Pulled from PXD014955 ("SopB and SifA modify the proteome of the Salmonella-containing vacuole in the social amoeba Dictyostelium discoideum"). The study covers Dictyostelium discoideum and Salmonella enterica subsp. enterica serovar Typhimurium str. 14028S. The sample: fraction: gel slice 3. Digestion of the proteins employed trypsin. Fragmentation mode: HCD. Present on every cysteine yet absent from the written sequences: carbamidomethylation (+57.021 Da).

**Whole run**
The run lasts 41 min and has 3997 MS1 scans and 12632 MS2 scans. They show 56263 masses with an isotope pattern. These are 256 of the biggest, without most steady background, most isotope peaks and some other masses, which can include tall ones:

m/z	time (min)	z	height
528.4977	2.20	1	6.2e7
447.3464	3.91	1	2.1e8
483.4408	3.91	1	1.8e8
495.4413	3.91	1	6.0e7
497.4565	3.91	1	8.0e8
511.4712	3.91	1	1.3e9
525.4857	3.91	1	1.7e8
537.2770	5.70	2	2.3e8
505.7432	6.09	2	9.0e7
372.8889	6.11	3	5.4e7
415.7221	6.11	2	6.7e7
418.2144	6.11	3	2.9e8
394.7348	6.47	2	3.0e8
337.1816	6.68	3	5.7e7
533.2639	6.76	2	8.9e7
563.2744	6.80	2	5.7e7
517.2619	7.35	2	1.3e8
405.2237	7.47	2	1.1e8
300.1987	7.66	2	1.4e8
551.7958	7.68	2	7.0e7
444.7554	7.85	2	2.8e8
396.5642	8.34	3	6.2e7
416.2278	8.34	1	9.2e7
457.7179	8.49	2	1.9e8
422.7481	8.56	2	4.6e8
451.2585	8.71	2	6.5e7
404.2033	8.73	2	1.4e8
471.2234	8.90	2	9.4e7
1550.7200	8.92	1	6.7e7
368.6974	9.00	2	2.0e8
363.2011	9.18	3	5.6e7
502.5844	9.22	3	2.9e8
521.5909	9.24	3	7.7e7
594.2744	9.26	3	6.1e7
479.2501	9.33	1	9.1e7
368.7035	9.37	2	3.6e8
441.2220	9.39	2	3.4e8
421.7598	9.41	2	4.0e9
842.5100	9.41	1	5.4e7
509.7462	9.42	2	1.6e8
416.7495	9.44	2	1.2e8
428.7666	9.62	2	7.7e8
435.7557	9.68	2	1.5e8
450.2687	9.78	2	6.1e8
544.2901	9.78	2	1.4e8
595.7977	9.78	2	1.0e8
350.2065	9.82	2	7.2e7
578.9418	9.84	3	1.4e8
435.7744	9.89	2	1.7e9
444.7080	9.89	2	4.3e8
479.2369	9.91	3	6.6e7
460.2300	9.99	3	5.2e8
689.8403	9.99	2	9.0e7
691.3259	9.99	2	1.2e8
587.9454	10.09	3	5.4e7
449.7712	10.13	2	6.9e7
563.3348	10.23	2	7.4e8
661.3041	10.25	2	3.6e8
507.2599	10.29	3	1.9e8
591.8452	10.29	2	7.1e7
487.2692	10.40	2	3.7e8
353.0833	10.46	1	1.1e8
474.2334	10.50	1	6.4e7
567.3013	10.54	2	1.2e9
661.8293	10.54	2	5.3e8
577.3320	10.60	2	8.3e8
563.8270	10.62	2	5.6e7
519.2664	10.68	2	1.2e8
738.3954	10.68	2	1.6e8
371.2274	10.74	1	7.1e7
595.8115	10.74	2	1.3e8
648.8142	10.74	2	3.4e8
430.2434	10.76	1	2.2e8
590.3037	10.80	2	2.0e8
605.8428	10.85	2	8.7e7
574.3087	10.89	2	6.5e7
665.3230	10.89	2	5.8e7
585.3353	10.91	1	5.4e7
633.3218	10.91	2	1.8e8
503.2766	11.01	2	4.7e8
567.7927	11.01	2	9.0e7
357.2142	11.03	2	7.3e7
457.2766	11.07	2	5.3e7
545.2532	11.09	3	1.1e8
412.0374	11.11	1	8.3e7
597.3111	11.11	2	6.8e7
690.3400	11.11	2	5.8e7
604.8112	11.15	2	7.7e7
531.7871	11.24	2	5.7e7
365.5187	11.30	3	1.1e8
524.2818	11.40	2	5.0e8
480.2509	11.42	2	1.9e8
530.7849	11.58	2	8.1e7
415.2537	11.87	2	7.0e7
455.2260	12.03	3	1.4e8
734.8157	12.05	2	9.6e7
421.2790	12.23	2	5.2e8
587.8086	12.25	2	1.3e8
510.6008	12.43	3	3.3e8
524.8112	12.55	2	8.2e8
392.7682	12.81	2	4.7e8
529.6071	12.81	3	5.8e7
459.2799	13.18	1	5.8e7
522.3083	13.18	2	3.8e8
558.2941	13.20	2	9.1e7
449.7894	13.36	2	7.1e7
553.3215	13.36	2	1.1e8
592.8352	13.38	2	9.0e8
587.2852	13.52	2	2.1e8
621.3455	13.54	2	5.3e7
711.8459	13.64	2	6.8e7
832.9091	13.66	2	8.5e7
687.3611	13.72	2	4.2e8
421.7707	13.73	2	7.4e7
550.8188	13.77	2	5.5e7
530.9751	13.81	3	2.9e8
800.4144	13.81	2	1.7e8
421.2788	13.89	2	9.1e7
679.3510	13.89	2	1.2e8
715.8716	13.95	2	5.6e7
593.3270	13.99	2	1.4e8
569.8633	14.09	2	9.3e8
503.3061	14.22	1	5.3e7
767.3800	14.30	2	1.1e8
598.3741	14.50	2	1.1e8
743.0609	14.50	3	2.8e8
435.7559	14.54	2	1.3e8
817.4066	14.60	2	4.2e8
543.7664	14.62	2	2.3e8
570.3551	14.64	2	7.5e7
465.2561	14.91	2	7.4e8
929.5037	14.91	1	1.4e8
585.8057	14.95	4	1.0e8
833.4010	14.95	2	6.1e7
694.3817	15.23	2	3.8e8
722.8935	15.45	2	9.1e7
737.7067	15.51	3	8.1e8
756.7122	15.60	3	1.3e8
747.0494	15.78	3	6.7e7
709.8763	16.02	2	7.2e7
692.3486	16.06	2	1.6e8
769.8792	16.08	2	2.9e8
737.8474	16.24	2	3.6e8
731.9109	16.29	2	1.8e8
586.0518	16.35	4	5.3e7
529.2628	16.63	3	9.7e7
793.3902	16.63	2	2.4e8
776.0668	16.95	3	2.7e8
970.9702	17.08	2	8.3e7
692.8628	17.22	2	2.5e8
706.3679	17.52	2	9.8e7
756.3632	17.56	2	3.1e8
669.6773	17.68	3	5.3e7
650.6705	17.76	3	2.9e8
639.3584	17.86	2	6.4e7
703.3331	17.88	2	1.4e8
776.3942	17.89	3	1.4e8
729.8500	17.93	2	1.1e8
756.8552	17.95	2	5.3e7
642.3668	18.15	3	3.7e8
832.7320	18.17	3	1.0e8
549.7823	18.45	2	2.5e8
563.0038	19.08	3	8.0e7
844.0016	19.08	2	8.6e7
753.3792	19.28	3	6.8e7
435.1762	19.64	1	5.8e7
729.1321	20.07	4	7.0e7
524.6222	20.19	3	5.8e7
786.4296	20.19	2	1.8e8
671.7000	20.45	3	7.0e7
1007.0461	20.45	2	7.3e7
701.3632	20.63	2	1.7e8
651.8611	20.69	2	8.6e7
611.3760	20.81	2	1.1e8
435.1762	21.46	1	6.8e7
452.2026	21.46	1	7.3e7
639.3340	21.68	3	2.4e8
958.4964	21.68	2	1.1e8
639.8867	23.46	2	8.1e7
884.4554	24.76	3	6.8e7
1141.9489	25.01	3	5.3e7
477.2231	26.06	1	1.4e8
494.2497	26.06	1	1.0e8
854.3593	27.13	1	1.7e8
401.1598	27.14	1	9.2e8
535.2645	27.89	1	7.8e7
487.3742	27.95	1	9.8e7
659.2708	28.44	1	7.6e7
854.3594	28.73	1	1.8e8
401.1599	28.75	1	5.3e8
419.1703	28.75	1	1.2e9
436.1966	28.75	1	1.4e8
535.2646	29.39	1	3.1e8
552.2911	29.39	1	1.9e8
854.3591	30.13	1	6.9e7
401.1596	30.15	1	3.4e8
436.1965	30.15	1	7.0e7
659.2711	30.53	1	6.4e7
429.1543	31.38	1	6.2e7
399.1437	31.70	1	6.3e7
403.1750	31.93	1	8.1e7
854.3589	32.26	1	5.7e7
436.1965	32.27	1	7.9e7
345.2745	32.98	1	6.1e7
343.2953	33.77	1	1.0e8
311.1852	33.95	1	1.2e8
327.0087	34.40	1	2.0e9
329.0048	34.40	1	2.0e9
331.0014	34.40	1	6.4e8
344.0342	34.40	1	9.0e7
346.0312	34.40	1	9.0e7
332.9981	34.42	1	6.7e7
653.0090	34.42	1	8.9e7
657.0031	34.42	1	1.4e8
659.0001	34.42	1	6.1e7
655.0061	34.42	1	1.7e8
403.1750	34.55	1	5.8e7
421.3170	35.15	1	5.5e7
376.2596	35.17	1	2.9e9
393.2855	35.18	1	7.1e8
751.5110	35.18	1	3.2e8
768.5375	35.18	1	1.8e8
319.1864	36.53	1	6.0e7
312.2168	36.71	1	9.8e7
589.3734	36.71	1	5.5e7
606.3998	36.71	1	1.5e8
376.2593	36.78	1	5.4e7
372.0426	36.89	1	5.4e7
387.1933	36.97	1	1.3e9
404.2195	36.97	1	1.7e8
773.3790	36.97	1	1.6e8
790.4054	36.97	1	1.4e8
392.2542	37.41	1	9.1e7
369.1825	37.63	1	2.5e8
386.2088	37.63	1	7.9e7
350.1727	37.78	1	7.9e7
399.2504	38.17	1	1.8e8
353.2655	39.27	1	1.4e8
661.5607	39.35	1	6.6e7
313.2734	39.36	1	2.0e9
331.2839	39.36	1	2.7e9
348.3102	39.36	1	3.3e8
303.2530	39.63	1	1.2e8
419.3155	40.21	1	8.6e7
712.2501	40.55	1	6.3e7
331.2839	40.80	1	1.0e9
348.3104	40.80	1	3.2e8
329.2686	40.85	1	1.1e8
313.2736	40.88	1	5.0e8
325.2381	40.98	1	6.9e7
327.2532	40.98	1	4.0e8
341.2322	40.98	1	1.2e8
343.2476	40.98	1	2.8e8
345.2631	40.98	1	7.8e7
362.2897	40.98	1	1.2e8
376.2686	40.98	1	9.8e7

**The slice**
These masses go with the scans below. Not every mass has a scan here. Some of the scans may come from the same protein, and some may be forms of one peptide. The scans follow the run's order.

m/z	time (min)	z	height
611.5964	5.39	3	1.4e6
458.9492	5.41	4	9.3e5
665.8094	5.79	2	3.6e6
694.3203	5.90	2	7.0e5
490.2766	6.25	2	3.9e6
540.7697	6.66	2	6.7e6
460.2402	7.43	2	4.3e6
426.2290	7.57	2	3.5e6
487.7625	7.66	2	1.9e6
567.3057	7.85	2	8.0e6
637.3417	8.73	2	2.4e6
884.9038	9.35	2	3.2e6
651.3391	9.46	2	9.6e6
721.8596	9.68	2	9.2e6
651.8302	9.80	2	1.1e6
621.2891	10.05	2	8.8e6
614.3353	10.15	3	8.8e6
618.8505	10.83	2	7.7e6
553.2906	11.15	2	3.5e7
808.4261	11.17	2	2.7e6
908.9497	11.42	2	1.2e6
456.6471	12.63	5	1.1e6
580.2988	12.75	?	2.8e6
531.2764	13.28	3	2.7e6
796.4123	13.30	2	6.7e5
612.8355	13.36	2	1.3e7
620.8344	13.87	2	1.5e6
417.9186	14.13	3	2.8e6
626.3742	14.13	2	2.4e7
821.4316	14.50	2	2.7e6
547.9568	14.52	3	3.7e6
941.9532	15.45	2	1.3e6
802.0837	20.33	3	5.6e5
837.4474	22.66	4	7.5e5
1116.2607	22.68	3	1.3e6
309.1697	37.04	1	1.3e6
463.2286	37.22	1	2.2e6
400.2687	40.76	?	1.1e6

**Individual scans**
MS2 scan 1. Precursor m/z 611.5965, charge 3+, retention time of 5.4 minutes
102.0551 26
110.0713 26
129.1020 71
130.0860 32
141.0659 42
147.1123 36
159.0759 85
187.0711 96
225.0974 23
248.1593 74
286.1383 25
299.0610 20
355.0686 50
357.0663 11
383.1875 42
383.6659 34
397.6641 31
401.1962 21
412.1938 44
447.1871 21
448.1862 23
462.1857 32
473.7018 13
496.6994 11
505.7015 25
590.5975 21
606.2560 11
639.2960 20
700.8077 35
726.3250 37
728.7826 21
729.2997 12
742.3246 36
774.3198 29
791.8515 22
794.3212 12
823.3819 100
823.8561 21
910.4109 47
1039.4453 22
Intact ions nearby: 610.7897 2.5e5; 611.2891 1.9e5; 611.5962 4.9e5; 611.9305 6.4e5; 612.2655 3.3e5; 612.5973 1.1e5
Possible sequences:
1) GEVM[Oxidation]HSHESPSFDETK	99%
From: Bifunctional protein argC, mitochondrial (argC, Q54M18)
Ions assigned: y1 = 147.1123, y2 = 248.1593, y5 = 639.2960, y6 = 726.3250, y7 = 823.3819, y7^2 = 412.1938, y8 = 910.4109, y9 = 1039.4453, y12^2 = 700.8077, y13^2 = 774.3198, y14^2 = 823.8561, b2 = 187.0711, b3 = 286.1383, b7 = 794.3212, b7^2 = 397.6641, b8^2 = 462.1857, b9^2 = 505.7015, y1-H2O = 129.1020, y1-NH3 = 130.0860, y13-CH4SO^2 = 742.3246, y14-CH4SO^2 = 791.8515, b9-H2O^2 = 496.6994, a2 = 159.0759, HS internal = 225.0974, PSFD internal = 447.1871, E immonium = 102.0551, H immonium = 110.0713

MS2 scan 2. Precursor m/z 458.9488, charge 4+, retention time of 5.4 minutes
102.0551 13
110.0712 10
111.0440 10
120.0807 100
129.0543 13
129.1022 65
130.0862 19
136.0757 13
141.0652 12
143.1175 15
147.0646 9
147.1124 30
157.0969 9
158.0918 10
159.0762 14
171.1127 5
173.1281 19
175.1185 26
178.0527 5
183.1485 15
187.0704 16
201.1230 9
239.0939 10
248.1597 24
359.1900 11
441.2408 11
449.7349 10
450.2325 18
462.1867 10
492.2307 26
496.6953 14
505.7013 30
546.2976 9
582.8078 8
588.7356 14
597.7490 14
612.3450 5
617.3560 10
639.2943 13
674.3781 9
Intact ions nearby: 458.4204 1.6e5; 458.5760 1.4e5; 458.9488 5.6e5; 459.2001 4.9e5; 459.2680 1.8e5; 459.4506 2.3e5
The same neutral mass as scan 1, at another charge and at about the same time. Shared peaks include scan 1's b2, b8^2, b9^2, y1, y2 and y5.
Possible sequences:
1) GEVM[Oxidation]HSHESPSFDETK	90%
From: Bifunctional protein argC, mitochondrial (argC, Q54M18)
Ions assigned: y1 = 147.1124, y2 = 248.1597, y4 = 492.2307, y5 = 639.2943, b2 = 187.0704, b8^2 = 462.1867, b9^2 = 505.7013, b11^2 = 597.7490, y1-H2O = 129.1022, y1-NH3 = 130.0862, y3-H2O = 359.1900, b9-H2O^2 = 496.6953, b11-H2O^2 = 588.7356, a2 = 159.0762, E immonium = 102.0551, H immonium = 110.0712, F immonium = 120.0807

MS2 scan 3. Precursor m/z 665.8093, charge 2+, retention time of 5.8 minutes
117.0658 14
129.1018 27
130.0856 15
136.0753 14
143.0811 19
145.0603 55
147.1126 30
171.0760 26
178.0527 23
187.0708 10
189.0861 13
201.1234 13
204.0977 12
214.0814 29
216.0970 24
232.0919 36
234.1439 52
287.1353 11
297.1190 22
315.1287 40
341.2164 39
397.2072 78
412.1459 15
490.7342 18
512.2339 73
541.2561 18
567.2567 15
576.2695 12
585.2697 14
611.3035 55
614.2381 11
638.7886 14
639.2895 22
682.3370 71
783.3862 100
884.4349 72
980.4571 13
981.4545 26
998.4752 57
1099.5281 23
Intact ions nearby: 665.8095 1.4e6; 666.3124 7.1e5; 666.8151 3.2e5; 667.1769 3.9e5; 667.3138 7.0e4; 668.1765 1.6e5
Possible sequences:
1) SGSTNTTAVDYSK	99%
From: Bifunctional protein argC, mitochondrial (argC, Q54M18)
Ions assigned: y1 = 147.1126, y2 = 234.1439, y3 = 397.2072, y4 = 512.2339, y5 = 611.3035, y6 = 682.3370, y7 = 783.3862, y8 = 884.4349, y9 = 998.4752, y10 = 1099.5281, b2 = 145.0603, b3 = 232.0919, y1-H2O = 129.1018, y1-NH3 = 130.0856, y9-H2O = 980.4571, y9-NH3 = 981.4545, y9-H2O^2 = 490.7342, y10-H2O^2 = 541.2561, y11-NH3^2 = 585.2697, b3-H2O = 214.0814, b4-H2O = 315.1287, a2 = 117.0658, a3 = 204.0977, ST-H2O internal = 171.0760, ST internal = 189.0861, TN internal = 216.0970, Y immonium = 136.0753

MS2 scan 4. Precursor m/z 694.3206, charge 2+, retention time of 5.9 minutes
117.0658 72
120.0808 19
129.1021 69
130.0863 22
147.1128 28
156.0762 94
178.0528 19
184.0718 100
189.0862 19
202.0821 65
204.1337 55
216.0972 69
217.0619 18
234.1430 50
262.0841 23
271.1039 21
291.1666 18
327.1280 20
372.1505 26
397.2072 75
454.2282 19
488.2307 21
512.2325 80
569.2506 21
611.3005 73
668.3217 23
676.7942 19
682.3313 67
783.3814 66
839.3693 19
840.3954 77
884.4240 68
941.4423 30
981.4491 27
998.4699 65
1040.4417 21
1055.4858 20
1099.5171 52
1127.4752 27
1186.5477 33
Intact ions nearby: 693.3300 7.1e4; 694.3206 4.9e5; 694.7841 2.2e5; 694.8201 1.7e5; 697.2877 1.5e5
Possible sequences: unassigned

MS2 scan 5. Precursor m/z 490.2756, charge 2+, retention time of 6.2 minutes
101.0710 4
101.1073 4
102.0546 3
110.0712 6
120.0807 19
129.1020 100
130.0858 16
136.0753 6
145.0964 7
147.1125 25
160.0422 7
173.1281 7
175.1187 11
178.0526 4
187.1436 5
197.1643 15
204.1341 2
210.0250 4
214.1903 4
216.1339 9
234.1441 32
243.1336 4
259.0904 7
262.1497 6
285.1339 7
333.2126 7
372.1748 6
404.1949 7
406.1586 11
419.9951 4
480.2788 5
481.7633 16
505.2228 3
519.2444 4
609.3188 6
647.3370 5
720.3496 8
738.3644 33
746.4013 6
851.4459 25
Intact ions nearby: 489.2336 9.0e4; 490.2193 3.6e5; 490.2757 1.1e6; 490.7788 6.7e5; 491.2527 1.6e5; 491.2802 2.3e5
Possible sequences:
1) KIEEFVSK	99%
From: Bifunctional protein argC, mitochondrial (argC, Q54M18)
Ions assigned: y1 = 147.1125, y2 = 234.1441, y3 = 333.2126, y4 = 480.2788, y5 = 609.3188, y6 = 738.3644, y7 = 851.4459, b5 = 647.3370, b6 = 746.4013, y1-H2O = 129.1020, y1-NH3 = 130.0858, y2-H2O = 216.1339, y6-H2O = 720.3496, a1 = 101.1073, a2 = 214.1903, precursor-NH3^2 = 481.7633, IE internal = 243.1336, EE internal = 259.0904, IEE internal = 372.1748, EEF internal = 406.1586, IEEF internal = 519.2444, E immonium = 102.0546, F immonium = 120.0807

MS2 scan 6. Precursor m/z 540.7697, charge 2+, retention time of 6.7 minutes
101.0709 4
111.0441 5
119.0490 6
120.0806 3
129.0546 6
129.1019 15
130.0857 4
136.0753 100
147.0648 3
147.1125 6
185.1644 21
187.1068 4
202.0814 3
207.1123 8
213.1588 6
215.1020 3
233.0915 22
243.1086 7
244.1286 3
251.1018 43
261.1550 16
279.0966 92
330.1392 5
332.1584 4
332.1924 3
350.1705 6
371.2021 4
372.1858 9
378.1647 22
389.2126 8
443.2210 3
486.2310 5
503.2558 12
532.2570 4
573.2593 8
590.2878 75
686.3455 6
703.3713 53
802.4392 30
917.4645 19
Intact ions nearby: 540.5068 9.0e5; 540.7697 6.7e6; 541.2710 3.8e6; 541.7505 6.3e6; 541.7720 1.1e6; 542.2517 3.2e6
Possible sequences:
1) YDVISNQNK	99%
From: Zipper-like domain-containing protein (zipA, Q54L07)
Ions assigned: y1 = 147.1125, y2 = 261.1550, y3 = 389.2126, y4 = 503.2558, y5 = 590.2878, y6 = 703.3713, y7 = 802.4392, y8 = 917.4645, b2 = 279.0966, b3 = 378.1647, y1-H2O = 129.1019, y1-NH3 = 130.0857, y2-NH3 = 244.1286, y3-H2O = 371.2021, y3-NH3 = 372.1858, y4-NH3 = 486.2310, y5-NH3 = 573.2593, y6-NH3 = 686.3455, a2 = 251.1018, a3 = 350.1705, precursor-NH3^2 = 532.2570, VI-CO internal = 185.1644, DV-CO internal = 187.1068, SN internal = 202.0814, VI internal = 213.1588, DV internal = 215.1020, NQ internal = 243.1086, SNQ internal = 330.1392, ISNQ internal = 443.2210, Q immonium = 101.0709, Y immonium = 136.0753

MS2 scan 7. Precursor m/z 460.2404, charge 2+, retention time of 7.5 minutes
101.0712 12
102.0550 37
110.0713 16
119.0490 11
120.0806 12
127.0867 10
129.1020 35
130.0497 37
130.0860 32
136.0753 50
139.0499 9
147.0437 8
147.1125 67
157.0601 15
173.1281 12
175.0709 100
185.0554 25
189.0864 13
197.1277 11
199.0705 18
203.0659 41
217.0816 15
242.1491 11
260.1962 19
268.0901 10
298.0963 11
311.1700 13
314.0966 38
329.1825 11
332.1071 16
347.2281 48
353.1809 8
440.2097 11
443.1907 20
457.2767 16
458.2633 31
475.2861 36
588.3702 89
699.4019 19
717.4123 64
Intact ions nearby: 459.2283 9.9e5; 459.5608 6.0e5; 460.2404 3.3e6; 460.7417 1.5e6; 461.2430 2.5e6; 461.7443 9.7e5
Possible sequences:
1) DSELQSIK	98%
From: Zipper-like domain-containing protein (zipA, Q54L07)
Ions assigned: y1 = 147.1125, y2 = 260.1962, y3 = 347.2281, y4 = 475.2861, y5 = 588.3702, y6 = 717.4123, b2 = 203.0659, b3 = 332.1071, y1-H2O = 129.1020, y1-NH3 = 130.0860, y4-H2O = 457.2767, y4-NH3 = 458.2633, y6-H2O = 699.4019, b2-H2O = 185.0554, b3-H2O = 314.0966, a2 = 175.0709, SE-CO internal = 189.0864, SE-H2O internal = 199.0705, SE internal = 217.0816, LQ internal = 242.1491, LQS-H2O internal = 311.1700, LQS internal = 329.1825, Q immonium = 101.0712, E immonium = 102.0550

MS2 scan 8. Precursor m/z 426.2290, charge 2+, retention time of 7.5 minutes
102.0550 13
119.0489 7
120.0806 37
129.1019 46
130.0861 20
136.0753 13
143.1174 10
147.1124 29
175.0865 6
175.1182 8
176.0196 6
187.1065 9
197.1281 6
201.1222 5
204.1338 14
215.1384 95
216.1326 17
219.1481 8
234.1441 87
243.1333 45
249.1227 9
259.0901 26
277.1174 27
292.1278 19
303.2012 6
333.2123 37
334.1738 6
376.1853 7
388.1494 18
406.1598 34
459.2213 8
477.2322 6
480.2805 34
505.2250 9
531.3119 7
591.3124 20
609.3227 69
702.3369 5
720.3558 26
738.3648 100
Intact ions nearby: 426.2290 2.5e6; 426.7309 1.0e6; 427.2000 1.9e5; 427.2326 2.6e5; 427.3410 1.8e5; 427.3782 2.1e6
Against scan 5, the neutral mass is about 128.09 Da lighter. Recurring here: that scan's y1, y2, y3, y4, y5 and y6.
Possible sequences:
1) IEEFVSK	99%
From: Bifunctional protein argC, mitochondrial (argC, Q54M18)
Ions assigned: y1 = 147.1124, y2 = 234.1441, y3 = 333.2123, y4 = 480.2805, y5 = 609.3227, y6 = 738.3648, b2 = 243.1333, y1-H2O = 129.1019, y1-NH3 = 130.0861, y2-H2O = 216.1326, y5-H2O = 591.3124, y6-H2O = 720.3558, a2 = 215.1384, VS internal = 187.1065, EF-CO internal = 249.1227, EE internal = 259.0901, EF internal = 277.1174, FVS internal = 334.1738, EFV internal = 376.1853, EEF-H2O internal = 388.1494, EEF internal = 406.1598, EEFV internal = 505.2250, E immonium = 102.0550, F immonium = 120.0806

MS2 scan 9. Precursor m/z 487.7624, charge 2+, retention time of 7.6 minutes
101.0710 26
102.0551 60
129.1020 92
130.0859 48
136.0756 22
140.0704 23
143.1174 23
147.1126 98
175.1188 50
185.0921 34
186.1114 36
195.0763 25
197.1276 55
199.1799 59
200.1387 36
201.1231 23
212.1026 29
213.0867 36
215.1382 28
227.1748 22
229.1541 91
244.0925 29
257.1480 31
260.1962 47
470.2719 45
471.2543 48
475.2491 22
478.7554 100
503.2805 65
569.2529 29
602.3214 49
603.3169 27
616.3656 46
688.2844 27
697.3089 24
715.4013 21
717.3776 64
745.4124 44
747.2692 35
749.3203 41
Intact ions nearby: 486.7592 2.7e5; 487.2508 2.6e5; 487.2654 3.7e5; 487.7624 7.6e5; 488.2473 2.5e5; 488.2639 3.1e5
Possible sequences:
1) QTEIDQLK	95%
From: Zipper-like domain-containing protein (zipA, Q54L07)
Ions assigned: y1 = 147.1126, y2 = 260.1962, y4 = 503.2805, y5 = 616.3656, y6 = 745.4124, y1-H2O = 129.1020, y1-NH3 = 130.0859, b2-H2O = 212.1026, b2-NH3 = 213.0867, b5-H2O = 569.2529, b6-H2O = 697.3089, a1 = 101.0710, precursor-H2O^2 = 478.7554, E immonium = 102.0551

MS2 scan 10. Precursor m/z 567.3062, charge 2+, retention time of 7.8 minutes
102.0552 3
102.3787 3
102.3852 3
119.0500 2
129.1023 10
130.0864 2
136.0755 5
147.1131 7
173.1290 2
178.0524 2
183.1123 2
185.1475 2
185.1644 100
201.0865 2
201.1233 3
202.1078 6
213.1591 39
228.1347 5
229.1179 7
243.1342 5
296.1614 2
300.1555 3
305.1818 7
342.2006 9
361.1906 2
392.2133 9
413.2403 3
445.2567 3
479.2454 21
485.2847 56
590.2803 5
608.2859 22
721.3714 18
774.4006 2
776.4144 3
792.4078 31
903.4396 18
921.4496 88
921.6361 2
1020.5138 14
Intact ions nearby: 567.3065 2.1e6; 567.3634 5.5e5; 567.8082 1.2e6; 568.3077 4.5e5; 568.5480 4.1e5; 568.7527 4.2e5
Possible sequences:
1) IVEALESSGTK	99%
From: Bifunctional protein argC, mitochondrial (argC, Q54M18)
Ions assigned: y1 = 147.1131, y3 = 305.1818, y4 = 392.2133, y5 = 479.2454, y6 = 608.2859, y7 = 721.3714, y7^2 = 361.1906, y8 = 792.4078, y9 = 921.4496, y10 = 1020.5138, b2 = 213.1591, b3 = 342.2006, b4 = 413.2403, y1-H2O = 129.1023, y1-NH3 = 130.0864, y6-H2O = 590.2803, y8-H2O = 774.4006, y9-H2O = 903.4396, a2 = 185.1644, EA internal = 201.0865, VE-CO internal = 201.1233, VE internal = 229.1179, LE internal = 243.1342, VEA internal = 300.1555, E immonium = 102.0552

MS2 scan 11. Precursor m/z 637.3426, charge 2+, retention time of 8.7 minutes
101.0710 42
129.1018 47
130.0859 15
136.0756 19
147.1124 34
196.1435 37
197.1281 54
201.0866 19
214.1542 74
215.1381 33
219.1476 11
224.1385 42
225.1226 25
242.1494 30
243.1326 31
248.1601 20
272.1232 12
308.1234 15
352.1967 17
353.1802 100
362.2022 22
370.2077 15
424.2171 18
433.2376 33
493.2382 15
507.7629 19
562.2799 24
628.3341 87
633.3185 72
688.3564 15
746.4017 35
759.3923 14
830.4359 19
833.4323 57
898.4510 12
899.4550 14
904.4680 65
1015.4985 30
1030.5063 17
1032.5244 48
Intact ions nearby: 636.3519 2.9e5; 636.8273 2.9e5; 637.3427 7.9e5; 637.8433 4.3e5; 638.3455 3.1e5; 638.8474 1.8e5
Possible sequences:
1) QLQASLAEANTK	99%
From: Zipper-like domain-containing protein (zipA, Q54L07)
Ions assigned: y1 = 147.1124, y2 = 248.1601, y3 = 362.2022, y4 = 433.2376, y5 = 562.2799, y6 = 633.3185, y7 = 746.4017, y8 = 833.4323, y9 = 904.4680, y10 = 1032.5244, b2 = 242.1494, b3 = 370.2077, y1-H2O = 129.1018, y1-NH3 = 130.0859, y10-NH3 = 1015.4985, y10-H2O^2 = 507.7629, b2-H2O = 224.1385, b2-NH3 = 225.1226, b3-H2O = 352.1967, b3-NH3 = 353.1802, b4-NH3 = 424.2171, a1 = 101.0710, a2 = 214.1542, precursor-H2O^2 = 628.3341, AE internal = 201.0866, AEA internal = 272.1232
Likely co-fragmented peptide: LEAEAAAAAQAEK [z=2] - b2 = 243.1326, y7 = 688.3564, y8 = 759.3923, y9 = 830.4359, y11 = 1030.5063

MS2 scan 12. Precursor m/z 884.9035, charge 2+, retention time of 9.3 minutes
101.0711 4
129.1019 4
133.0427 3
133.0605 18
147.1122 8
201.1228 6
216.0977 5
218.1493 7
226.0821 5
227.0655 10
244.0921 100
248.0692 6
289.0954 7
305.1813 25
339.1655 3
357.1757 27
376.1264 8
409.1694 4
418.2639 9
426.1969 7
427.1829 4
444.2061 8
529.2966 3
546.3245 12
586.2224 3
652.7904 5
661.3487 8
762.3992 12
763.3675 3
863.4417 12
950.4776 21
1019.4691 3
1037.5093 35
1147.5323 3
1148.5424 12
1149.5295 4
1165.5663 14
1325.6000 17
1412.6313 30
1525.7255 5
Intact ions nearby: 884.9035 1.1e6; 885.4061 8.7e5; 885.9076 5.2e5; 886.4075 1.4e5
Possible sequences:
1) DQLSCQSSTTDQLSAK	99%
From: Zipper-like domain-containing protein (zipA, Q54L07)
Ions assigned: y1 = 147.1122, y2 = 218.1493, y3 = 305.1813, y4 = 418.2639, y5 = 546.3245, y6 = 661.3487, y7 = 762.3992, y8 = 863.4417, y9 = 950.4776, y10 = 1037.5093, y11 = 1165.5663, y12 = 1325.6000, y13 = 1412.6313, y14 = 1525.7255, y14^2 = 763.3675, b2 = 244.0921, b3 = 357.1757, b4 = 444.2061, y1-H2O = 129.1019, y2-NH3 = 201.1228, y5-NH3 = 529.2966, y11-NH3 = 1148.5424, b2-H2O = 226.0821, b2-NH3 = 227.0655, b3-H2O = 339.1655, b4-H2O = 426.1969, b4-NH3 = 427.1829, b5-H2O = 586.2224, a2 = 216.0977, SC internal = 248.0692, CQ internal = 289.0954, SCQ internal = 376.1264, Q immonium = 101.0711, C(cam) immonium = 133.0427

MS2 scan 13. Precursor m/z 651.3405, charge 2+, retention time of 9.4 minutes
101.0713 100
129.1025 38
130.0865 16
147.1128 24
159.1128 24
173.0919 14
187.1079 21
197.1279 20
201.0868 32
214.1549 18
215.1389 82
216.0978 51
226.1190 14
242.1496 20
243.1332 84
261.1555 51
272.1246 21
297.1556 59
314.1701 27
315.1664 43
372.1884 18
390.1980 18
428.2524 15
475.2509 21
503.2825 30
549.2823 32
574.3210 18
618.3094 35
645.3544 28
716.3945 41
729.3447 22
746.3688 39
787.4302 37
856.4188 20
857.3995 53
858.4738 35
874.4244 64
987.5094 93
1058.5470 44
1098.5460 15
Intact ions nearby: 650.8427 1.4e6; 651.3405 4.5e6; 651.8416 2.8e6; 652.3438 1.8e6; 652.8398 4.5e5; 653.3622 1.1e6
Possible sequences:
1) VSQIQQDLENK	99%
From: Zipper-like domain-containing protein (zipA, Q54L07)
Ions assigned: y1 = 147.1128, y2 = 261.1555, y3 = 390.1980, y4 = 503.2825, y5 = 618.3094, y6 = 746.3688, y7 = 874.4244, y8 = 987.5094, b2 = 187.1079, b3 = 315.1664, b4 = 428.2524, y1-H2O = 129.1025, y1-NH3 = 130.0865, y3-H2O = 372.1884, y6-NH3 = 729.3447, y7-H2O = 856.4188, y7-NH3 = 857.3995, y9-NH3 = 1098.5460, y9-H2O^2 = 549.2823, b3-H2O = 297.1556, a2 = 159.1128, QI-CO internal = 214.1549, LE-CO internal = 215.1389, SQ internal = 216.0978, QI internal = 242.1496, LE internal = 243.1332, Q immonium = 101.0713

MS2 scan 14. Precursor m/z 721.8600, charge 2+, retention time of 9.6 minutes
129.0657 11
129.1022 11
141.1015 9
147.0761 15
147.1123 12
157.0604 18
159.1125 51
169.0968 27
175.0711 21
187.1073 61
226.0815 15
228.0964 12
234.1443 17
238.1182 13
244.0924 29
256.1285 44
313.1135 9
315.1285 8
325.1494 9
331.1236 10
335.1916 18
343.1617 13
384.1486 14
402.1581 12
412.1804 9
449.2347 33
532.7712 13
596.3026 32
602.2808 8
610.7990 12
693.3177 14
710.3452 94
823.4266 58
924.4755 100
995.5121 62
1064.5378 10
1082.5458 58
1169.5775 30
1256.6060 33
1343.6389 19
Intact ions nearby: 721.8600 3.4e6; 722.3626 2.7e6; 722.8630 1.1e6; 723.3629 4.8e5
Possible sequences:
1) VSSSSATINFNTSK	99%
From: Bifunctional protein argC, mitochondrial (argC, Q54M18)
Ions assigned: y1 = 147.1123, y2 = 234.1443, y3 = 335.1916, y4 = 449.2347, y5 = 596.3026, y6 = 710.3452, y7 = 823.4266, y8 = 924.4755, y9 = 995.5121, y10 = 1082.5458, y11 = 1169.5775, y12 = 1256.6060, y13 = 1343.6389, b2 = 187.1073, y1-H2O = 129.1022, y6-NH3 = 693.3177, y10-H2O = 1064.5378, y10-H2O^2 = 532.7712, b2-H2O = 169.0968, b3-H2O = 256.1285, b4-H2O = 343.1617, b7-H2O = 602.2808, a2 = 159.1125, SS-CO internal = 147.0761, SS-H2O internal = 157.0604, SS internal = 175.0711

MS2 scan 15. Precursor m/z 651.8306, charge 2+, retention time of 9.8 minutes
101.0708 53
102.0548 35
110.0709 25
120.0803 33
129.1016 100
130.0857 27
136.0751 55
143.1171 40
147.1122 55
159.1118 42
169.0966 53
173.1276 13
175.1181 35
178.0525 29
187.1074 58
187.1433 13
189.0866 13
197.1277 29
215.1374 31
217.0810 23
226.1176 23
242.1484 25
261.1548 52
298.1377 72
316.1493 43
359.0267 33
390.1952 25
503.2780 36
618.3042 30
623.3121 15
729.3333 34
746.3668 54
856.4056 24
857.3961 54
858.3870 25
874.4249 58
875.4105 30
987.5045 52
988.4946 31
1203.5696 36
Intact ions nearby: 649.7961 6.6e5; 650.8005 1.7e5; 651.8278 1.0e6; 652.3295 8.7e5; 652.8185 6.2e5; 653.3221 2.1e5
Compared with scan 13, the neutral mass is about 0.98 Da heavier. The peaks in common include that scan's y1, y2, y3, y4, y5, y6, y7 and y8. Moved by the same mass: that scan's b3 to 316.1493.
Possible sequences:
1) VSQ[Deamidated]IQQDLENK	99%
From: Zipper-like domain-containing protein (zipA, Q54L07)
Ions assigned: y1 = 147.1122, y2 = 261.1548, y3 = 390.1952, y4 = 503.2780, y5 = 618.3042, y6 = 746.3668, y7 = 874.4249, y8 = 987.5045, y10 = 1203.5696, b2 = 187.1074, b3 = 316.1493, y1-H2O = 129.1016, y1-NH3 = 130.0857, y6-NH3 = 729.3333, y7-H2O = 856.4056, y7-NH3 = 857.3961, b2-H2O = 169.0966, b3-H2O = 298.1377, a2 = 159.1118, SQ[Deamidated]-CO internal = 189.0866, SQ[Deamidated] internal = 217.0810, IQ internal = 242.1484, Q immonium = 101.0708, E immonium = 102.0548

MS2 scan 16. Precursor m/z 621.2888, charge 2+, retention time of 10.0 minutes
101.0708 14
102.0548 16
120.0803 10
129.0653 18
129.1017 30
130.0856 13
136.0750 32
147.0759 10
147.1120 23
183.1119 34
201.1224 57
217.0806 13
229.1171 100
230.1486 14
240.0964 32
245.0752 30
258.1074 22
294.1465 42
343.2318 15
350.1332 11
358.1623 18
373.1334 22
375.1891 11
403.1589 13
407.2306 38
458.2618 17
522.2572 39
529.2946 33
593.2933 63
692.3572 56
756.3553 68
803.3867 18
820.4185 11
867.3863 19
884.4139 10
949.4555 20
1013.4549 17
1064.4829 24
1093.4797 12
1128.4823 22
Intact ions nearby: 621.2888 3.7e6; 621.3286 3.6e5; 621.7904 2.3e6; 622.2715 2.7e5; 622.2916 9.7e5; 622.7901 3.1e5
Possible sequences:
1) LDEQYADLM[Oxidation]K	99%
From: Bifunctional protein argC, mitochondrial (argC, Q54M18)
Ions assigned: y1 = 147.1120, y2 = 294.1465, y3 = 407.2306, y4 = 522.2572, y5 = 593.2933, y6 = 756.3553, y7 = 884.4139, y8 = 1013.4549, y9 = 1128.4823, b2 = 229.1171, b3 = 358.1623, y1-H2O = 129.1017, y1-NH3 = 130.0856, y2-CH4SO = 230.1486, y3-CH4SO = 343.2318, y4-CH4SO = 458.2618, y5-CH4SO = 529.2946, y6-CH4SO = 692.3572, y7-CH4SO = 820.4185, y7-NH3 = 867.3863, y8-CH4SO = 949.4555, y9-CH4SO = 1064.4829, a2 = 201.1224, DE-CO internal = 217.0806, EQ-H2O internal = 240.0964, DE internal = 245.0752, EQ internal = 258.1074, YAD internal = 350.1332, DEQ internal = 373.1334, Q immonium = 101.0708, E immonium = 102.0548, Y immonium = 136.0750

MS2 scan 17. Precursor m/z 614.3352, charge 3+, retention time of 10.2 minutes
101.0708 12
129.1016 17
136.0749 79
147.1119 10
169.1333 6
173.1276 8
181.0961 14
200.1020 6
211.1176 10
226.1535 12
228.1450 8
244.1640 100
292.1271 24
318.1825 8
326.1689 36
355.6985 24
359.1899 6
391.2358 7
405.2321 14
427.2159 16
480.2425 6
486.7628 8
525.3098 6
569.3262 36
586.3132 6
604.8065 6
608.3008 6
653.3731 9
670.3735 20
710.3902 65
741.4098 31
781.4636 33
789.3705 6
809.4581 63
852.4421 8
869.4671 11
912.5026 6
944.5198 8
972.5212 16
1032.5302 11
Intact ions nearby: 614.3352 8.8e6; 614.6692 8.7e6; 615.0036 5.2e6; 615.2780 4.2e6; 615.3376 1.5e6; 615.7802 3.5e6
Possible sequences:
1) ARPVTQGVYQATPLDPK	99%
From: Bifunctional protein argC, mitochondrial (argC, Q54M18)
Ions assigned: y1 = 147.1119, y2 = 244.1640, y3 = 359.1899, y5 = 569.3262, y6 = 670.3735, y7 = 741.4098, y8 = 869.4671, y9 = 1032.5302, b2 = 228.1450, b5 = 525.3098, b6 = 653.3731, b7 = 710.3902, b7^2 = 355.6985, b8 = 809.4581, b8^2 = 405.2321, b9 = 972.5212, b9^2 = 486.7628, b11^2 = 586.3132, y1-H2O = 129.1016, y2-H2O = 226.1535, y8-NH3 = 852.4421, b2-NH3 = 211.1176, b6-H2O^2 = 318.1825, a8 = 781.4636, a9 = 944.5198, QA internal = 200.1020, YQ internal = 292.1271, PLD internal = 326.1689, TPLD internal = 427.2159, Q immonium = 101.0708, Y immonium = 136.0749

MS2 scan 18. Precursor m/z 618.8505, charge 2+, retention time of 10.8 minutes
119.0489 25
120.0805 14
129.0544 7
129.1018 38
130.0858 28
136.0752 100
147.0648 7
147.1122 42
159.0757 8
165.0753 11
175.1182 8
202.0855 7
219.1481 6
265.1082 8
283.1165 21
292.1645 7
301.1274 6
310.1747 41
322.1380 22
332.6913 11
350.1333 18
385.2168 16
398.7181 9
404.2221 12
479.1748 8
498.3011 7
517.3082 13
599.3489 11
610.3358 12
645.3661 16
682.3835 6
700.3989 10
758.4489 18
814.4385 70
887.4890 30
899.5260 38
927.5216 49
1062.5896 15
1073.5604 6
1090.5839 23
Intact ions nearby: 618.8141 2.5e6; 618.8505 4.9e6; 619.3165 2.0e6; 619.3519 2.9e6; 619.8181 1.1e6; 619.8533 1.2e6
Possible sequences:
1) RLDITTNLYK	99%
From: Zipper-like domain-containing protein (zipA, Q54L07)
Ions assigned: y1 = 147.1122, y2 = 310.1747, b3 = 385.2168, b4 = 498.3011, b5 = 599.3489, b6 = 700.3989, b7 = 814.4385, b8 = 927.5216, b9 = 1090.5839, y1-H2O = 129.1018, y1-NH3 = 130.0858, y2-H2O = 292.1645, b6-H2O = 682.3835, b7-H2O^2 = 398.7181, b9-NH3 = 1073.5604, a8 = 899.5260, a9 = 1062.5896, precursor-NH3^2 = 610.3358, Y immonium = 136.0752

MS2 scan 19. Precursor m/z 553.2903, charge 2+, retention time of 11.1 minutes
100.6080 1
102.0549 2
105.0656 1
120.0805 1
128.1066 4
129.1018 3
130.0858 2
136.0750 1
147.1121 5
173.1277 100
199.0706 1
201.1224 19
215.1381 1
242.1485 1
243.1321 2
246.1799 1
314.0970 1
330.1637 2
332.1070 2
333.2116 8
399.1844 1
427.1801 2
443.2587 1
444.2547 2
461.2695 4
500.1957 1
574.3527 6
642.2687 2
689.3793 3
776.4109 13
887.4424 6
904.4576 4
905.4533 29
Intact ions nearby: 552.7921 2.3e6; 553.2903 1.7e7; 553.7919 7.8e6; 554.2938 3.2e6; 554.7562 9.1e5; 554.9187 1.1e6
Possible sequences:
1) SIESDLQSVK	99%
From: Zipper-like domain-containing protein (zipA, Q54L07)
Ions assigned: y1 = 147.1121, y2 = 246.1799, y3 = 333.2116, y4 = 461.2695, y5 = 574.3527, y6 = 689.3793, y7 = 776.4109, y8 = 905.4533, b2 = 201.1224, b3 = 330.1637, y1-H2O = 129.1018, y1-NH3 = 130.0858, y4-H2O = 443.2587, y8-H2O = 887.4424, b4-H2O = 399.1844, a2 = 173.1277, IE-CO internal = 215.1381, LQ internal = 242.1485, IE internal = 243.1321, ESD-H2O internal = 314.0970, ESD internal = 332.1070, E immonium = 102.0549

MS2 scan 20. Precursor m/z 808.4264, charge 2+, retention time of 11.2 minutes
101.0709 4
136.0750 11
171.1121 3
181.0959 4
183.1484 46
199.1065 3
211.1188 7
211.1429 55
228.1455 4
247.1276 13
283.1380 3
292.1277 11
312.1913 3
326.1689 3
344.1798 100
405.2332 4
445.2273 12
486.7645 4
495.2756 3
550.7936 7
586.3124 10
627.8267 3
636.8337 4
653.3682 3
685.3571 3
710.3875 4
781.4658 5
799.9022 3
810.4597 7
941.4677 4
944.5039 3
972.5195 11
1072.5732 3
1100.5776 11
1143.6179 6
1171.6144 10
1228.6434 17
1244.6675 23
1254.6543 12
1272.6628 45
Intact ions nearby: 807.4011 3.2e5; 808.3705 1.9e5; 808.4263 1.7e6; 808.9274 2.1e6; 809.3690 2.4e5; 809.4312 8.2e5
Compared with scan 17, the neutral mass is about 225.15 Da lighter. Shared peaks include that scan's b2, b6, b7, b8^2, b9, b9^2 and b11^2. Shifted by that mass: scan 17's y5 to 344.1798 (y3 here), y6 to 445.2273 (y4 here).
Possible sequences:
1) ARPVTQGVYQATPLD	99%
From: Bifunctional protein argC, mitochondrial (argC, Q54M18)
Ions assigned: y2 = 247.1276, y3 = 344.1798, y4 = 445.2273, b2 = 228.1455, b6 = 653.3682, b7 = 710.3875, b8^2 = 405.2332, b9 = 972.5195, b9^2 = 486.7645, b10 = 1100.5776, b10^2 = 550.7936, b11 = 1171.6144, b11^2 = 586.3124, b12 = 1272.6628, b12^2 = 636.8337, b13^2 = 685.3571, y3-H2O = 326.1689, b2-NH3 = 211.1188, b12-H2O = 1254.6543, b12-H2O^2 = 627.8267, a11 = 1143.6179, a12 = 1244.6675, precursor-NH3^2 = 799.9022, TP-CO internal = 171.1121, TP-H2O internal = 181.0959, PL-CO internal = 183.1484, TP internal = 199.1065, PL internal = 211.1429, YQ internal = 292.1277, TPL internal = 312.1913, Q immonium = 101.0709, Y immonium = 136.0750

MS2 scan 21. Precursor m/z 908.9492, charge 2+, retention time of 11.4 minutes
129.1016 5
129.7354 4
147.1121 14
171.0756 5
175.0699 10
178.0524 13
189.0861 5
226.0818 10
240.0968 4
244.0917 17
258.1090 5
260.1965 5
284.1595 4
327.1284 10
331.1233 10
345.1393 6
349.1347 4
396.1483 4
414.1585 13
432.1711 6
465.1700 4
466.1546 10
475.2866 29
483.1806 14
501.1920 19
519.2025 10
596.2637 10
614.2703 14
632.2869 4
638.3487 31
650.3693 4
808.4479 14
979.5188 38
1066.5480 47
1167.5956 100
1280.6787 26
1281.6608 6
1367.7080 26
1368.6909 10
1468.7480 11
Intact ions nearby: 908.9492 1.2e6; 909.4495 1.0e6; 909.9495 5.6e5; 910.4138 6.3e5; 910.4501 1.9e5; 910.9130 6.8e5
Possible sequences:
1) SSSSTSITSGNGIYSQIK	99%
From: Bifunctional protein argC, mitochondrial (argC, Q54M18)
Ions assigned: y1 = 147.1121, y2 = 260.1965, y4 = 475.2866, y5 = 638.3487, y7 = 808.4479, y9 = 979.5188, y10 = 1066.5480, y11 = 1167.5956, y12 = 1280.6787, y13 = 1367.7080, y14 = 1468.7480, b2 = 175.0699, b4 = 349.1347, y1-H2O = 129.1016, b3-H2O = 244.0917, b4-H2O = 331.1233, b5-H2O = 432.1711, b6-H2O = 519.2025, b7-H2O = 632.2869, ST-H2O internal = 171.0756, ST internal = 189.0861

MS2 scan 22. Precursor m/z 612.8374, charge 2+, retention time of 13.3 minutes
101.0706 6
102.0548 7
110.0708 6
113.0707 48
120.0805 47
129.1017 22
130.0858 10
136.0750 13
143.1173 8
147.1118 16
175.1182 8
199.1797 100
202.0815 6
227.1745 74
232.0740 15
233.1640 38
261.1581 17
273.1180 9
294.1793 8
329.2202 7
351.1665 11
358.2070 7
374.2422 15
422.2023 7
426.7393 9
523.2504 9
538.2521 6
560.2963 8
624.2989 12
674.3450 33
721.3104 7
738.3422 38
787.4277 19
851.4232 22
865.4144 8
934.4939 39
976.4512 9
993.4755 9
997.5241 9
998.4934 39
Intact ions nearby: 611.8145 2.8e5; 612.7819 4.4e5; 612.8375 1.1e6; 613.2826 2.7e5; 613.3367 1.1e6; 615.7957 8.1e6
Possible sequences:
1) ILFINTTAGM[Oxidation]K	99%
From: Bifunctional protein argC, mitochondrial (argC, Q54M18)
Ions assigned: y1 = 147.1118, y3 = 351.1665, y4 = 422.2023, y5 = 523.2504, y6 = 624.2989, y7 = 738.3422, y8 = 851.4232, y9 = 998.4934, b2 = 227.1745, b3 = 374.2422, y1-H2O = 129.1017, y1-NH3 = 130.0858, y4-CH4SO = 358.2070, y6-CH4SO = 560.2963, y7-CH4SO = 674.3450, y7-NH3 = 721.3104, y8-CH4SO = 787.4277, y9-CH4SO = 934.4939, a2 = 199.1797, LF-CO internal = 233.1640, LF internal = 261.1581, F immonium = 120.0805

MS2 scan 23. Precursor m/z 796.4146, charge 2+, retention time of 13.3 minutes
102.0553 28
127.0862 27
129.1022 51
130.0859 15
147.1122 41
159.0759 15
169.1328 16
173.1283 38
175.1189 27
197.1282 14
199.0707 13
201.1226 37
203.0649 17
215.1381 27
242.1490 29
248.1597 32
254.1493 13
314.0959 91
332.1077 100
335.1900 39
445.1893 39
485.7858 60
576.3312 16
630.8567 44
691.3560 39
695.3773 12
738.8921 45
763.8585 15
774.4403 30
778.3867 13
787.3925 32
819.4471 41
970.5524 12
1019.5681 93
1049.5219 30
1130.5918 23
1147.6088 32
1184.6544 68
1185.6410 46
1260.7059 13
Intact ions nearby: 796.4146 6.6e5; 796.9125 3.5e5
Against scan 7, this peptide measures about 672.35 Da heavier. Recurring here: that scan's b2, b3 and y1. Moved by the same mass: scan 7's y3 to 1019.5681 (y9 here), y5 to 1260.7059 (y11 here).
Possible sequences:
1) DSELQSIKDQLSTK	99%
From: Zipper-like domain-containing protein (zipA, Q54L07)
Ions assigned: y1 = 147.1122, y2 = 248.1597, y3 = 335.1900, y5 = 576.3312, y6 = 691.3560, y7 = 819.4471, y9 = 1019.5681, y11 = 1260.7059, y11^2 = 630.8567, y12^2 = 695.3773, y13^2 = 738.8921, b2 = 203.0649, b3 = 332.1077, b4 = 445.1893, y1-H2O = 129.1022, y1-NH3 = 130.0859, y10-NH3 = 1130.5918, b3-H2O = 314.0959, SI-CO internal = 173.1283, SI internal = 201.1226, LQ internal = 242.1490, E immonium = 102.0553

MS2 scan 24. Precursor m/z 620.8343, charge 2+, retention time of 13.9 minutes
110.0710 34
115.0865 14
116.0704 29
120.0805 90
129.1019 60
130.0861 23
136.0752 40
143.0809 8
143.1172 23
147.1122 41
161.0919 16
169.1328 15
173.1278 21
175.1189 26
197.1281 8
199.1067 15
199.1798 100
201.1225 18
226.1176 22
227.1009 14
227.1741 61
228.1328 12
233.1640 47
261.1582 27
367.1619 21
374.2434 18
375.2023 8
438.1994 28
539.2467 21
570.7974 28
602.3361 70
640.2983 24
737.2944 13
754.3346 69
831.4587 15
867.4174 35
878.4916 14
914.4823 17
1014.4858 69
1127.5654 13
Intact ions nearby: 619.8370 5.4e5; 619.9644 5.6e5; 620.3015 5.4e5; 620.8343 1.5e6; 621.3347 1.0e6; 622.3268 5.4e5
Relative to scan 22, this peptide measures about 15.99 Da heavier. The peaks in common include scan 22's b2, b3 and y1. Shifted by that mass: that scan's y3 to 367.1619, y4 to 438.1994, y5 to 539.2467, y6 to 640.2983, y7 to 754.3346.
Possible sequences:
1) ILFINTTAGM[Dioxidation]K	85%
2) other	15%
From: Bifunctional protein argC, mitochondrial (argC, Q54M18)
Ions assigned: y1 = 147.1122, y3 = 367.1619, y4 = 438.1994, y5 = 539.2467, y6 = 640.2983, y7 = 754.3346, y8 = 867.4174, y9 = 1014.4858, y10 = 1127.5654, b2 = 227.1741, b3 = 374.2434, y1-H2O = 129.1019, y1-NH3 = 130.0861, a2 = 199.1798, IN internal = 228.1328, LF-CO internal = 233.1640, LF internal = 261.1582, FIN internal = 375.2023, F immonium = 120.0805

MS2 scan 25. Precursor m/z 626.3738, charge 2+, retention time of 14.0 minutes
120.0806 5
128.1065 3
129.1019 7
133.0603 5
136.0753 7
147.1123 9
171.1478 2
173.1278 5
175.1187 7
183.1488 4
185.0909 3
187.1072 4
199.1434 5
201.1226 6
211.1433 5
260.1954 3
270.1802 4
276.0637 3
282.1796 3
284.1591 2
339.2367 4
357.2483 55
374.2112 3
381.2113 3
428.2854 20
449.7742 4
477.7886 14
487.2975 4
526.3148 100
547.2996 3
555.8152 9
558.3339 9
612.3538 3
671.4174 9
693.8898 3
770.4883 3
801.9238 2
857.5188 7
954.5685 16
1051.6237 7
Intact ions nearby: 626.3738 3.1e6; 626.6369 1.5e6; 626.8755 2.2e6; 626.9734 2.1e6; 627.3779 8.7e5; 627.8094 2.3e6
Possible sequences:
1) VTPPSVLAIAQR	99%
From: Bifunctional protein argC, mitochondrial (argC, Q54M18)
Ions assigned: y1 = 175.1187, y3 = 374.2112, y4 = 487.2975, y5 = 558.3339, y6 = 671.4174, y7 = 770.4883, y8 = 857.5188, y9 = 954.5685, y9^2 = 477.7886, y10 = 1051.6237, y10^2 = 526.3148, b2 = 201.1226, a2 = 173.1278, a3 = 270.1802, PS internal = 185.0909, SV internal = 187.1072, PSV internal = 284.1591, PPSV internal = 381.2113

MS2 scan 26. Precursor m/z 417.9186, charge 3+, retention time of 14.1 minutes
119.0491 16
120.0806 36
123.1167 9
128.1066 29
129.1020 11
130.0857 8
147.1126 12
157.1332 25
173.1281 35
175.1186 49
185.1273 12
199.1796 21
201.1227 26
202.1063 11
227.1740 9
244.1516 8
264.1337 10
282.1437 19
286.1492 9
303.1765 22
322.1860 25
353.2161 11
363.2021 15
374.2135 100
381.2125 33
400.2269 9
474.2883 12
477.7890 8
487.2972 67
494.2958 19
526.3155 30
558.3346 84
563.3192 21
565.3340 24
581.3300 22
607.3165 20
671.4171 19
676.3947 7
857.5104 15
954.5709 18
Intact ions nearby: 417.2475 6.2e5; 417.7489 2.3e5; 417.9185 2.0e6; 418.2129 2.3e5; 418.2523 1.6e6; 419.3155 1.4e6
The same neutral mass as scan 25, in a different charge state and at about the same time. Recurring here: scan 25's y3, y4, y5, y6, y8, y9, y9^2 and y10^2.
Possible sequences:
1) VTPPSVLAIAQR	99%
From: Bifunctional protein argC, mitochondrial (argC, Q54M18)
Ions assigned: y1 = 175.1186, y2 = 303.1765, y3 = 374.2135, y4 = 487.2972, y4^2 = 244.1516, y5 = 558.3346, y6 = 671.4171, y8 = 857.5104, y9 = 954.5709, y9^2 = 477.7890, y10^2 = 526.3155, b2 = 201.1227, b6 = 581.3300, y2-NH3 = 286.1492, b6-H2O = 563.3192, b7-H2O = 676.3947, a2 = 173.1281, LA-CO internal = 157.1332, LA internal = 185.1273, PPS-H2O internal = 264.1337, PPS internal = 282.1437, PPSV internal = 381.2125, PPSVL internal = 494.2958, PPSVLA internal = 565.3340

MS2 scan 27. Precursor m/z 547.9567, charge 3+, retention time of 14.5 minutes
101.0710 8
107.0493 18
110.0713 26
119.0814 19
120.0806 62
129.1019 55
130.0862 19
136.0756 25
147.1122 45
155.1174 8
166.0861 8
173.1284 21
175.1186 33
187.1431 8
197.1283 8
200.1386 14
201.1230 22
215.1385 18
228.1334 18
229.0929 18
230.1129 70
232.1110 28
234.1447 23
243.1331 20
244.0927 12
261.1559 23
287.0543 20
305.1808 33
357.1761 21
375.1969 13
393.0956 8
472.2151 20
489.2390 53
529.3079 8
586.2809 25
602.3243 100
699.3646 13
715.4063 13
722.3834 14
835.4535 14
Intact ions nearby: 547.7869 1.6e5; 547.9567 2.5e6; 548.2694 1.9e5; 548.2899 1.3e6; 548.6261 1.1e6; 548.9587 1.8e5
Possible sequences:
1) TQIQDLNNIINNNK	99%
From: Zipper-like domain-containing protein (zipA, Q54L07)
Ions assigned: y1 = 147.1122, y2 = 261.1559, y3 = 375.1969, y4 = 489.2390, y5 = 602.3243, y6 = 715.4063, b2 = 230.1129, b5 = 586.2809, b6 = 699.3646, y1-H2O = 129.1019, y1-NH3 = 130.0862, y4-NH3 = 472.2151, IQD internal = 357.1761, Q immonium = 101.0710

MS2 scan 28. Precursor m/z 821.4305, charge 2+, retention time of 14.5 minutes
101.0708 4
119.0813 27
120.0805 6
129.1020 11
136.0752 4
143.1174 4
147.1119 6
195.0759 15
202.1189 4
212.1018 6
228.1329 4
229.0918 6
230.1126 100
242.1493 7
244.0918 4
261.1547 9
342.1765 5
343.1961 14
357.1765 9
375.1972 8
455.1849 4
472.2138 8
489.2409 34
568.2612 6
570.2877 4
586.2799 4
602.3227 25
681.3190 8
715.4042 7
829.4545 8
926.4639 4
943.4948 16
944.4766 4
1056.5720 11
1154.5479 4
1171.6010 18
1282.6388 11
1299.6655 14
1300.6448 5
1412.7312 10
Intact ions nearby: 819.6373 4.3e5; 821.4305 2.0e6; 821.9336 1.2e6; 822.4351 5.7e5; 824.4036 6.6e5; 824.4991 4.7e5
The same neutral mass as scan 27, in a different charge state and at about the same time. Recurring here: that scan's b2, b5, y1, y2, y3, y4, y5 and y6.
Possible sequences:
1) TQIQDLNNIINNNK	99%
From: Zipper-like domain-containing protein (zipA, Q54L07)
Ions assigned: y1 = 147.1119, y2 = 261.1547, y3 = 375.1972, y4 = 489.2409, y5 = 602.3227, y6 = 715.4042, y7 = 829.4545, y8 = 943.4948, y9 = 1056.5720, y10 = 1171.6010, y11 = 1299.6655, y12 = 1412.7312, b2 = 230.1126, b3 = 343.1961, b5 = 586.2799, y1-H2O = 129.1020, y4-NH3 = 472.2138, y8-NH3 = 926.4639, y11-NH3 = 1282.6388, b2-H2O = 212.1018, a2 = 202.1189, LN internal = 228.1329, NN internal = 229.0918, QI internal = 242.1493, QD internal = 244.0918, LNN internal = 342.1765, IQD internal = 357.1765, Q immonium = 101.0708

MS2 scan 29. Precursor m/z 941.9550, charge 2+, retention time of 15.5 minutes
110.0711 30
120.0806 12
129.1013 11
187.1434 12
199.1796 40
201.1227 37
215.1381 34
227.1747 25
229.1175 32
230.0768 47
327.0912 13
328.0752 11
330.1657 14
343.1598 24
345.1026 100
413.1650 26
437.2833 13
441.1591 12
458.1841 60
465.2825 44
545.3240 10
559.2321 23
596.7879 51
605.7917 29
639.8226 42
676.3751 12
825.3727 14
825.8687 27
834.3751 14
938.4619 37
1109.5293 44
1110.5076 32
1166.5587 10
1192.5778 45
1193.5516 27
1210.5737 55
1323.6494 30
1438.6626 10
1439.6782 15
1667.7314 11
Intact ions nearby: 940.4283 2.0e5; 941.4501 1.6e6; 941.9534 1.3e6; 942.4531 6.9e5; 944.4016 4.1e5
Possible sequences: unknown

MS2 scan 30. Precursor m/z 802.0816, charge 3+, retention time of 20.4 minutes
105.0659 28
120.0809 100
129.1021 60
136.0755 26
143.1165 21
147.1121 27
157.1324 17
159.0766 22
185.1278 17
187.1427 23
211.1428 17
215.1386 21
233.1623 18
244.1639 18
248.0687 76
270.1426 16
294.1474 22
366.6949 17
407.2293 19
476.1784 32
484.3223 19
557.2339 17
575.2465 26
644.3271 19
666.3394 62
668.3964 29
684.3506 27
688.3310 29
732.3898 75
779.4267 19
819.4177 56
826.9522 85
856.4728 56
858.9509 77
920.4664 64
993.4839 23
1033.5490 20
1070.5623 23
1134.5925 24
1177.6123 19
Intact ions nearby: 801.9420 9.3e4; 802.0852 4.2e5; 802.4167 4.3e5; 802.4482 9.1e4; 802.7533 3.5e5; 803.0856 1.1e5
Possible sequences:
1) SCLDVLPPSTSITITSPDLLM[Oxidation]K	99%
From: Bifunctional protein argC, mitochondrial (argC, Q54M18)
Ions assigned: y1 = 147.1121, y2 = 294.1474, y3 = 407.2293, y6 = 732.3898, y6^2 = 366.6949, y7 = 819.4177, y8 = 920.4664, y9 = 1033.5490, y10 = 1134.5925, y16^2 = 858.9509, b2 = 248.0687, b4 = 476.1784, b5 = 575.2465, b6 = 688.3310, y1-H2O = 129.1021, y6-CH4SO = 668.3964, y8-CH4SO = 856.4728, y16-CH4SO^2 = 826.9522, y20-NH3^2 = 1070.5623, b5-H2O = 557.2339, IT-CO internal = 187.1427, LP internal = 211.1428, IT internal = 215.1386

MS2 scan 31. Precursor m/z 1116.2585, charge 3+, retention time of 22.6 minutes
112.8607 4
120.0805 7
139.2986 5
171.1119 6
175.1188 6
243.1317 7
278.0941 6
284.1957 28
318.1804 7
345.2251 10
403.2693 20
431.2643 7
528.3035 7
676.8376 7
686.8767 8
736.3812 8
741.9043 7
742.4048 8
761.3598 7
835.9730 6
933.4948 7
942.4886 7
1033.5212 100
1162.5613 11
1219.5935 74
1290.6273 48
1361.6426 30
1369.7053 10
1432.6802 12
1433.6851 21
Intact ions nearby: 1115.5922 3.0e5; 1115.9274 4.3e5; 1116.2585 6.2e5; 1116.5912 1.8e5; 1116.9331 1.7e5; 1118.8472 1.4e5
Possible sequences:
1) IGLFPIVVHGGGPQLNAELAAAGEPAEYVEGLR as its M+2 isotope	85%
2) other	15%
From: Bifunctional protein argC, mitochondrial (argC, Q54M18)
Ions assigned: y1 = 175.1188, y3 = 345.2251, y9 = 1033.5212, y10 = 1162.5613, y11 = 1219.5935, y12 = 1290.6273, y13 = 1361.6426, y14 = 1432.6802, b2 = 171.1119, b3 = 284.1957, b4 = 431.2643, b14^2 = 686.8767, b17^2 = 835.9730, a4 = 403.2693, EL internal = 243.1317, GLF internal = 318.1804, F immonium = 120.0805, y14 iso1 = 1433.6851

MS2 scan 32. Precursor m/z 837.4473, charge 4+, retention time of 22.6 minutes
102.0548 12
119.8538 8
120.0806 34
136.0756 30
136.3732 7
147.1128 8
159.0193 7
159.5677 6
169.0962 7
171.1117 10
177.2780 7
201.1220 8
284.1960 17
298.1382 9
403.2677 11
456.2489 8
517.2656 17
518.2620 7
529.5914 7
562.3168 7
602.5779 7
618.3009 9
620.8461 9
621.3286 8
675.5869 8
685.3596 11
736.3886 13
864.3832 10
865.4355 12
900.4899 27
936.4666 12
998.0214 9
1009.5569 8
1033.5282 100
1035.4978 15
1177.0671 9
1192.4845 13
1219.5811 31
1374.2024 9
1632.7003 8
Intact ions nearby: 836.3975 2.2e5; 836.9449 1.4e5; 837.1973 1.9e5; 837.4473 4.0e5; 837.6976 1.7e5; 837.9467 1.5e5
Possible sequences:
1) IGLFPIVVHGGGPQLNAELAAAGEPAEYVEGLR as its M+2 isotope	90%
From: Bifunctional protein argC, mitochondrial (argC, Q54M18)
Ions assigned: y6 = 736.3886, y7 = 865.4355, y8 = 936.4666, y9 = 1033.5282, y9^2 = 517.2656, y11 = 1219.5811, b2 = 171.1117, b3 = 284.1960, b18^2 = 900.4899, y4-H2O = 456.2489, PA internal = 169.0962, EPA internal = 298.1382, E immonium = 102.0548, F immonium = 120.0806, Y immonium = 136.0756

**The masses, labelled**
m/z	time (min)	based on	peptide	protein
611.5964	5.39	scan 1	GEVM[Oxidation]HSHESPSFDETK	argC
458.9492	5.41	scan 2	GEVM[Oxidation]HSHESPSFDETK	argC
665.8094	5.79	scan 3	SGSTNTTAVDYSK	argC
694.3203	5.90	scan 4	unknown	-
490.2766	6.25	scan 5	KIEEFVSK	argC
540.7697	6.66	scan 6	YDVISNQNK	zipA
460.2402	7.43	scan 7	DSELQSIK	zipA
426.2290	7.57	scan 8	IEEFVSK	argC
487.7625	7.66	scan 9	QTEIDQLK	zipA
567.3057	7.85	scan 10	IVEALESSGTK	argC
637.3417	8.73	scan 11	QLQASLAEANTK	zipA
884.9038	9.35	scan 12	DQLSCQSSTTDQLSAK	zipA
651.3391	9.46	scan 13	VSQIQQDLENK	zipA
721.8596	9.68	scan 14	VSSSSATINFNTSK	argC
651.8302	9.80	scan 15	VSQ[Deamidated]IQQDLENK	zipA
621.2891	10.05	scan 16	LDEQYADLM[Oxidation]K	argC
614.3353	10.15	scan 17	ARPVTQGVYQATPLDPK	argC
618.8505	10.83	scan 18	RLDITTNLYK	zipA
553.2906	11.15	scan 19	SIESDLQSVK	zipA
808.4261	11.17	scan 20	ARPVTQGVYQATPLD	argC
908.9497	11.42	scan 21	SSSSTSITSGNGIYSQIK	argC
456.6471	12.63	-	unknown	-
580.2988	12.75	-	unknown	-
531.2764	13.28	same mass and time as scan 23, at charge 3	DSELQSIKDQLSTK	zipA
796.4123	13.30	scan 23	DSELQSIKDQLSTK	zipA
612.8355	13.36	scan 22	ILFINTTAGM[Oxidation]K	argC
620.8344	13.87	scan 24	ILFINTTAGM[Dioxidation]K	argC
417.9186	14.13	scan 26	VTPPSVLAIAQR	argC
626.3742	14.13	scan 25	VTPPSVLAIAQR	argC
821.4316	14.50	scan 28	TQIQDLNNIINNNK	zipA
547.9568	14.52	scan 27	TQIQDLNNIINNNK	zipA
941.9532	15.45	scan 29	unknown	-
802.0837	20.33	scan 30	SCLDVLPPSTSITITSPDLLM[Oxidation]K	argC
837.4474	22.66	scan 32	IGLFPIVVHGGGPQLNAELAAAGEPAEYVEGLR as its M+2 isotope	argC
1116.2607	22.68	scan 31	IGLFPIVVHGGGPQLNAELAAAGEPAEYVEGLR as its M+2 isotope	argC
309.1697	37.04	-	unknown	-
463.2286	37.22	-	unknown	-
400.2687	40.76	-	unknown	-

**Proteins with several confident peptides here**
- Scans 1, 2, 3, 5, 8, 10, 14, 16, 17, 20, 21, 22, 24, 25, 26, 30, 31 and 32: 14 peptides of Bifunctional protein argC, mitochondrial (argC, Q54M18). These scans cover residues 33-58, 65-91, 128-172, 181-208, 268-278, 290-299, 316-337 and 352-367 of its 847 residues.
- Scans 6, 7, 9, 11, 12, 13, 15, 18, 19, 23, 27 and 28: 10 peptides of Zipper-like domain-containing protein (zipA, Q54L07). These scans cover residues 673-682, 767-782, 797-810, 898-908, 920-941, 982-1002 and 1009-1018 of its 1024 residues.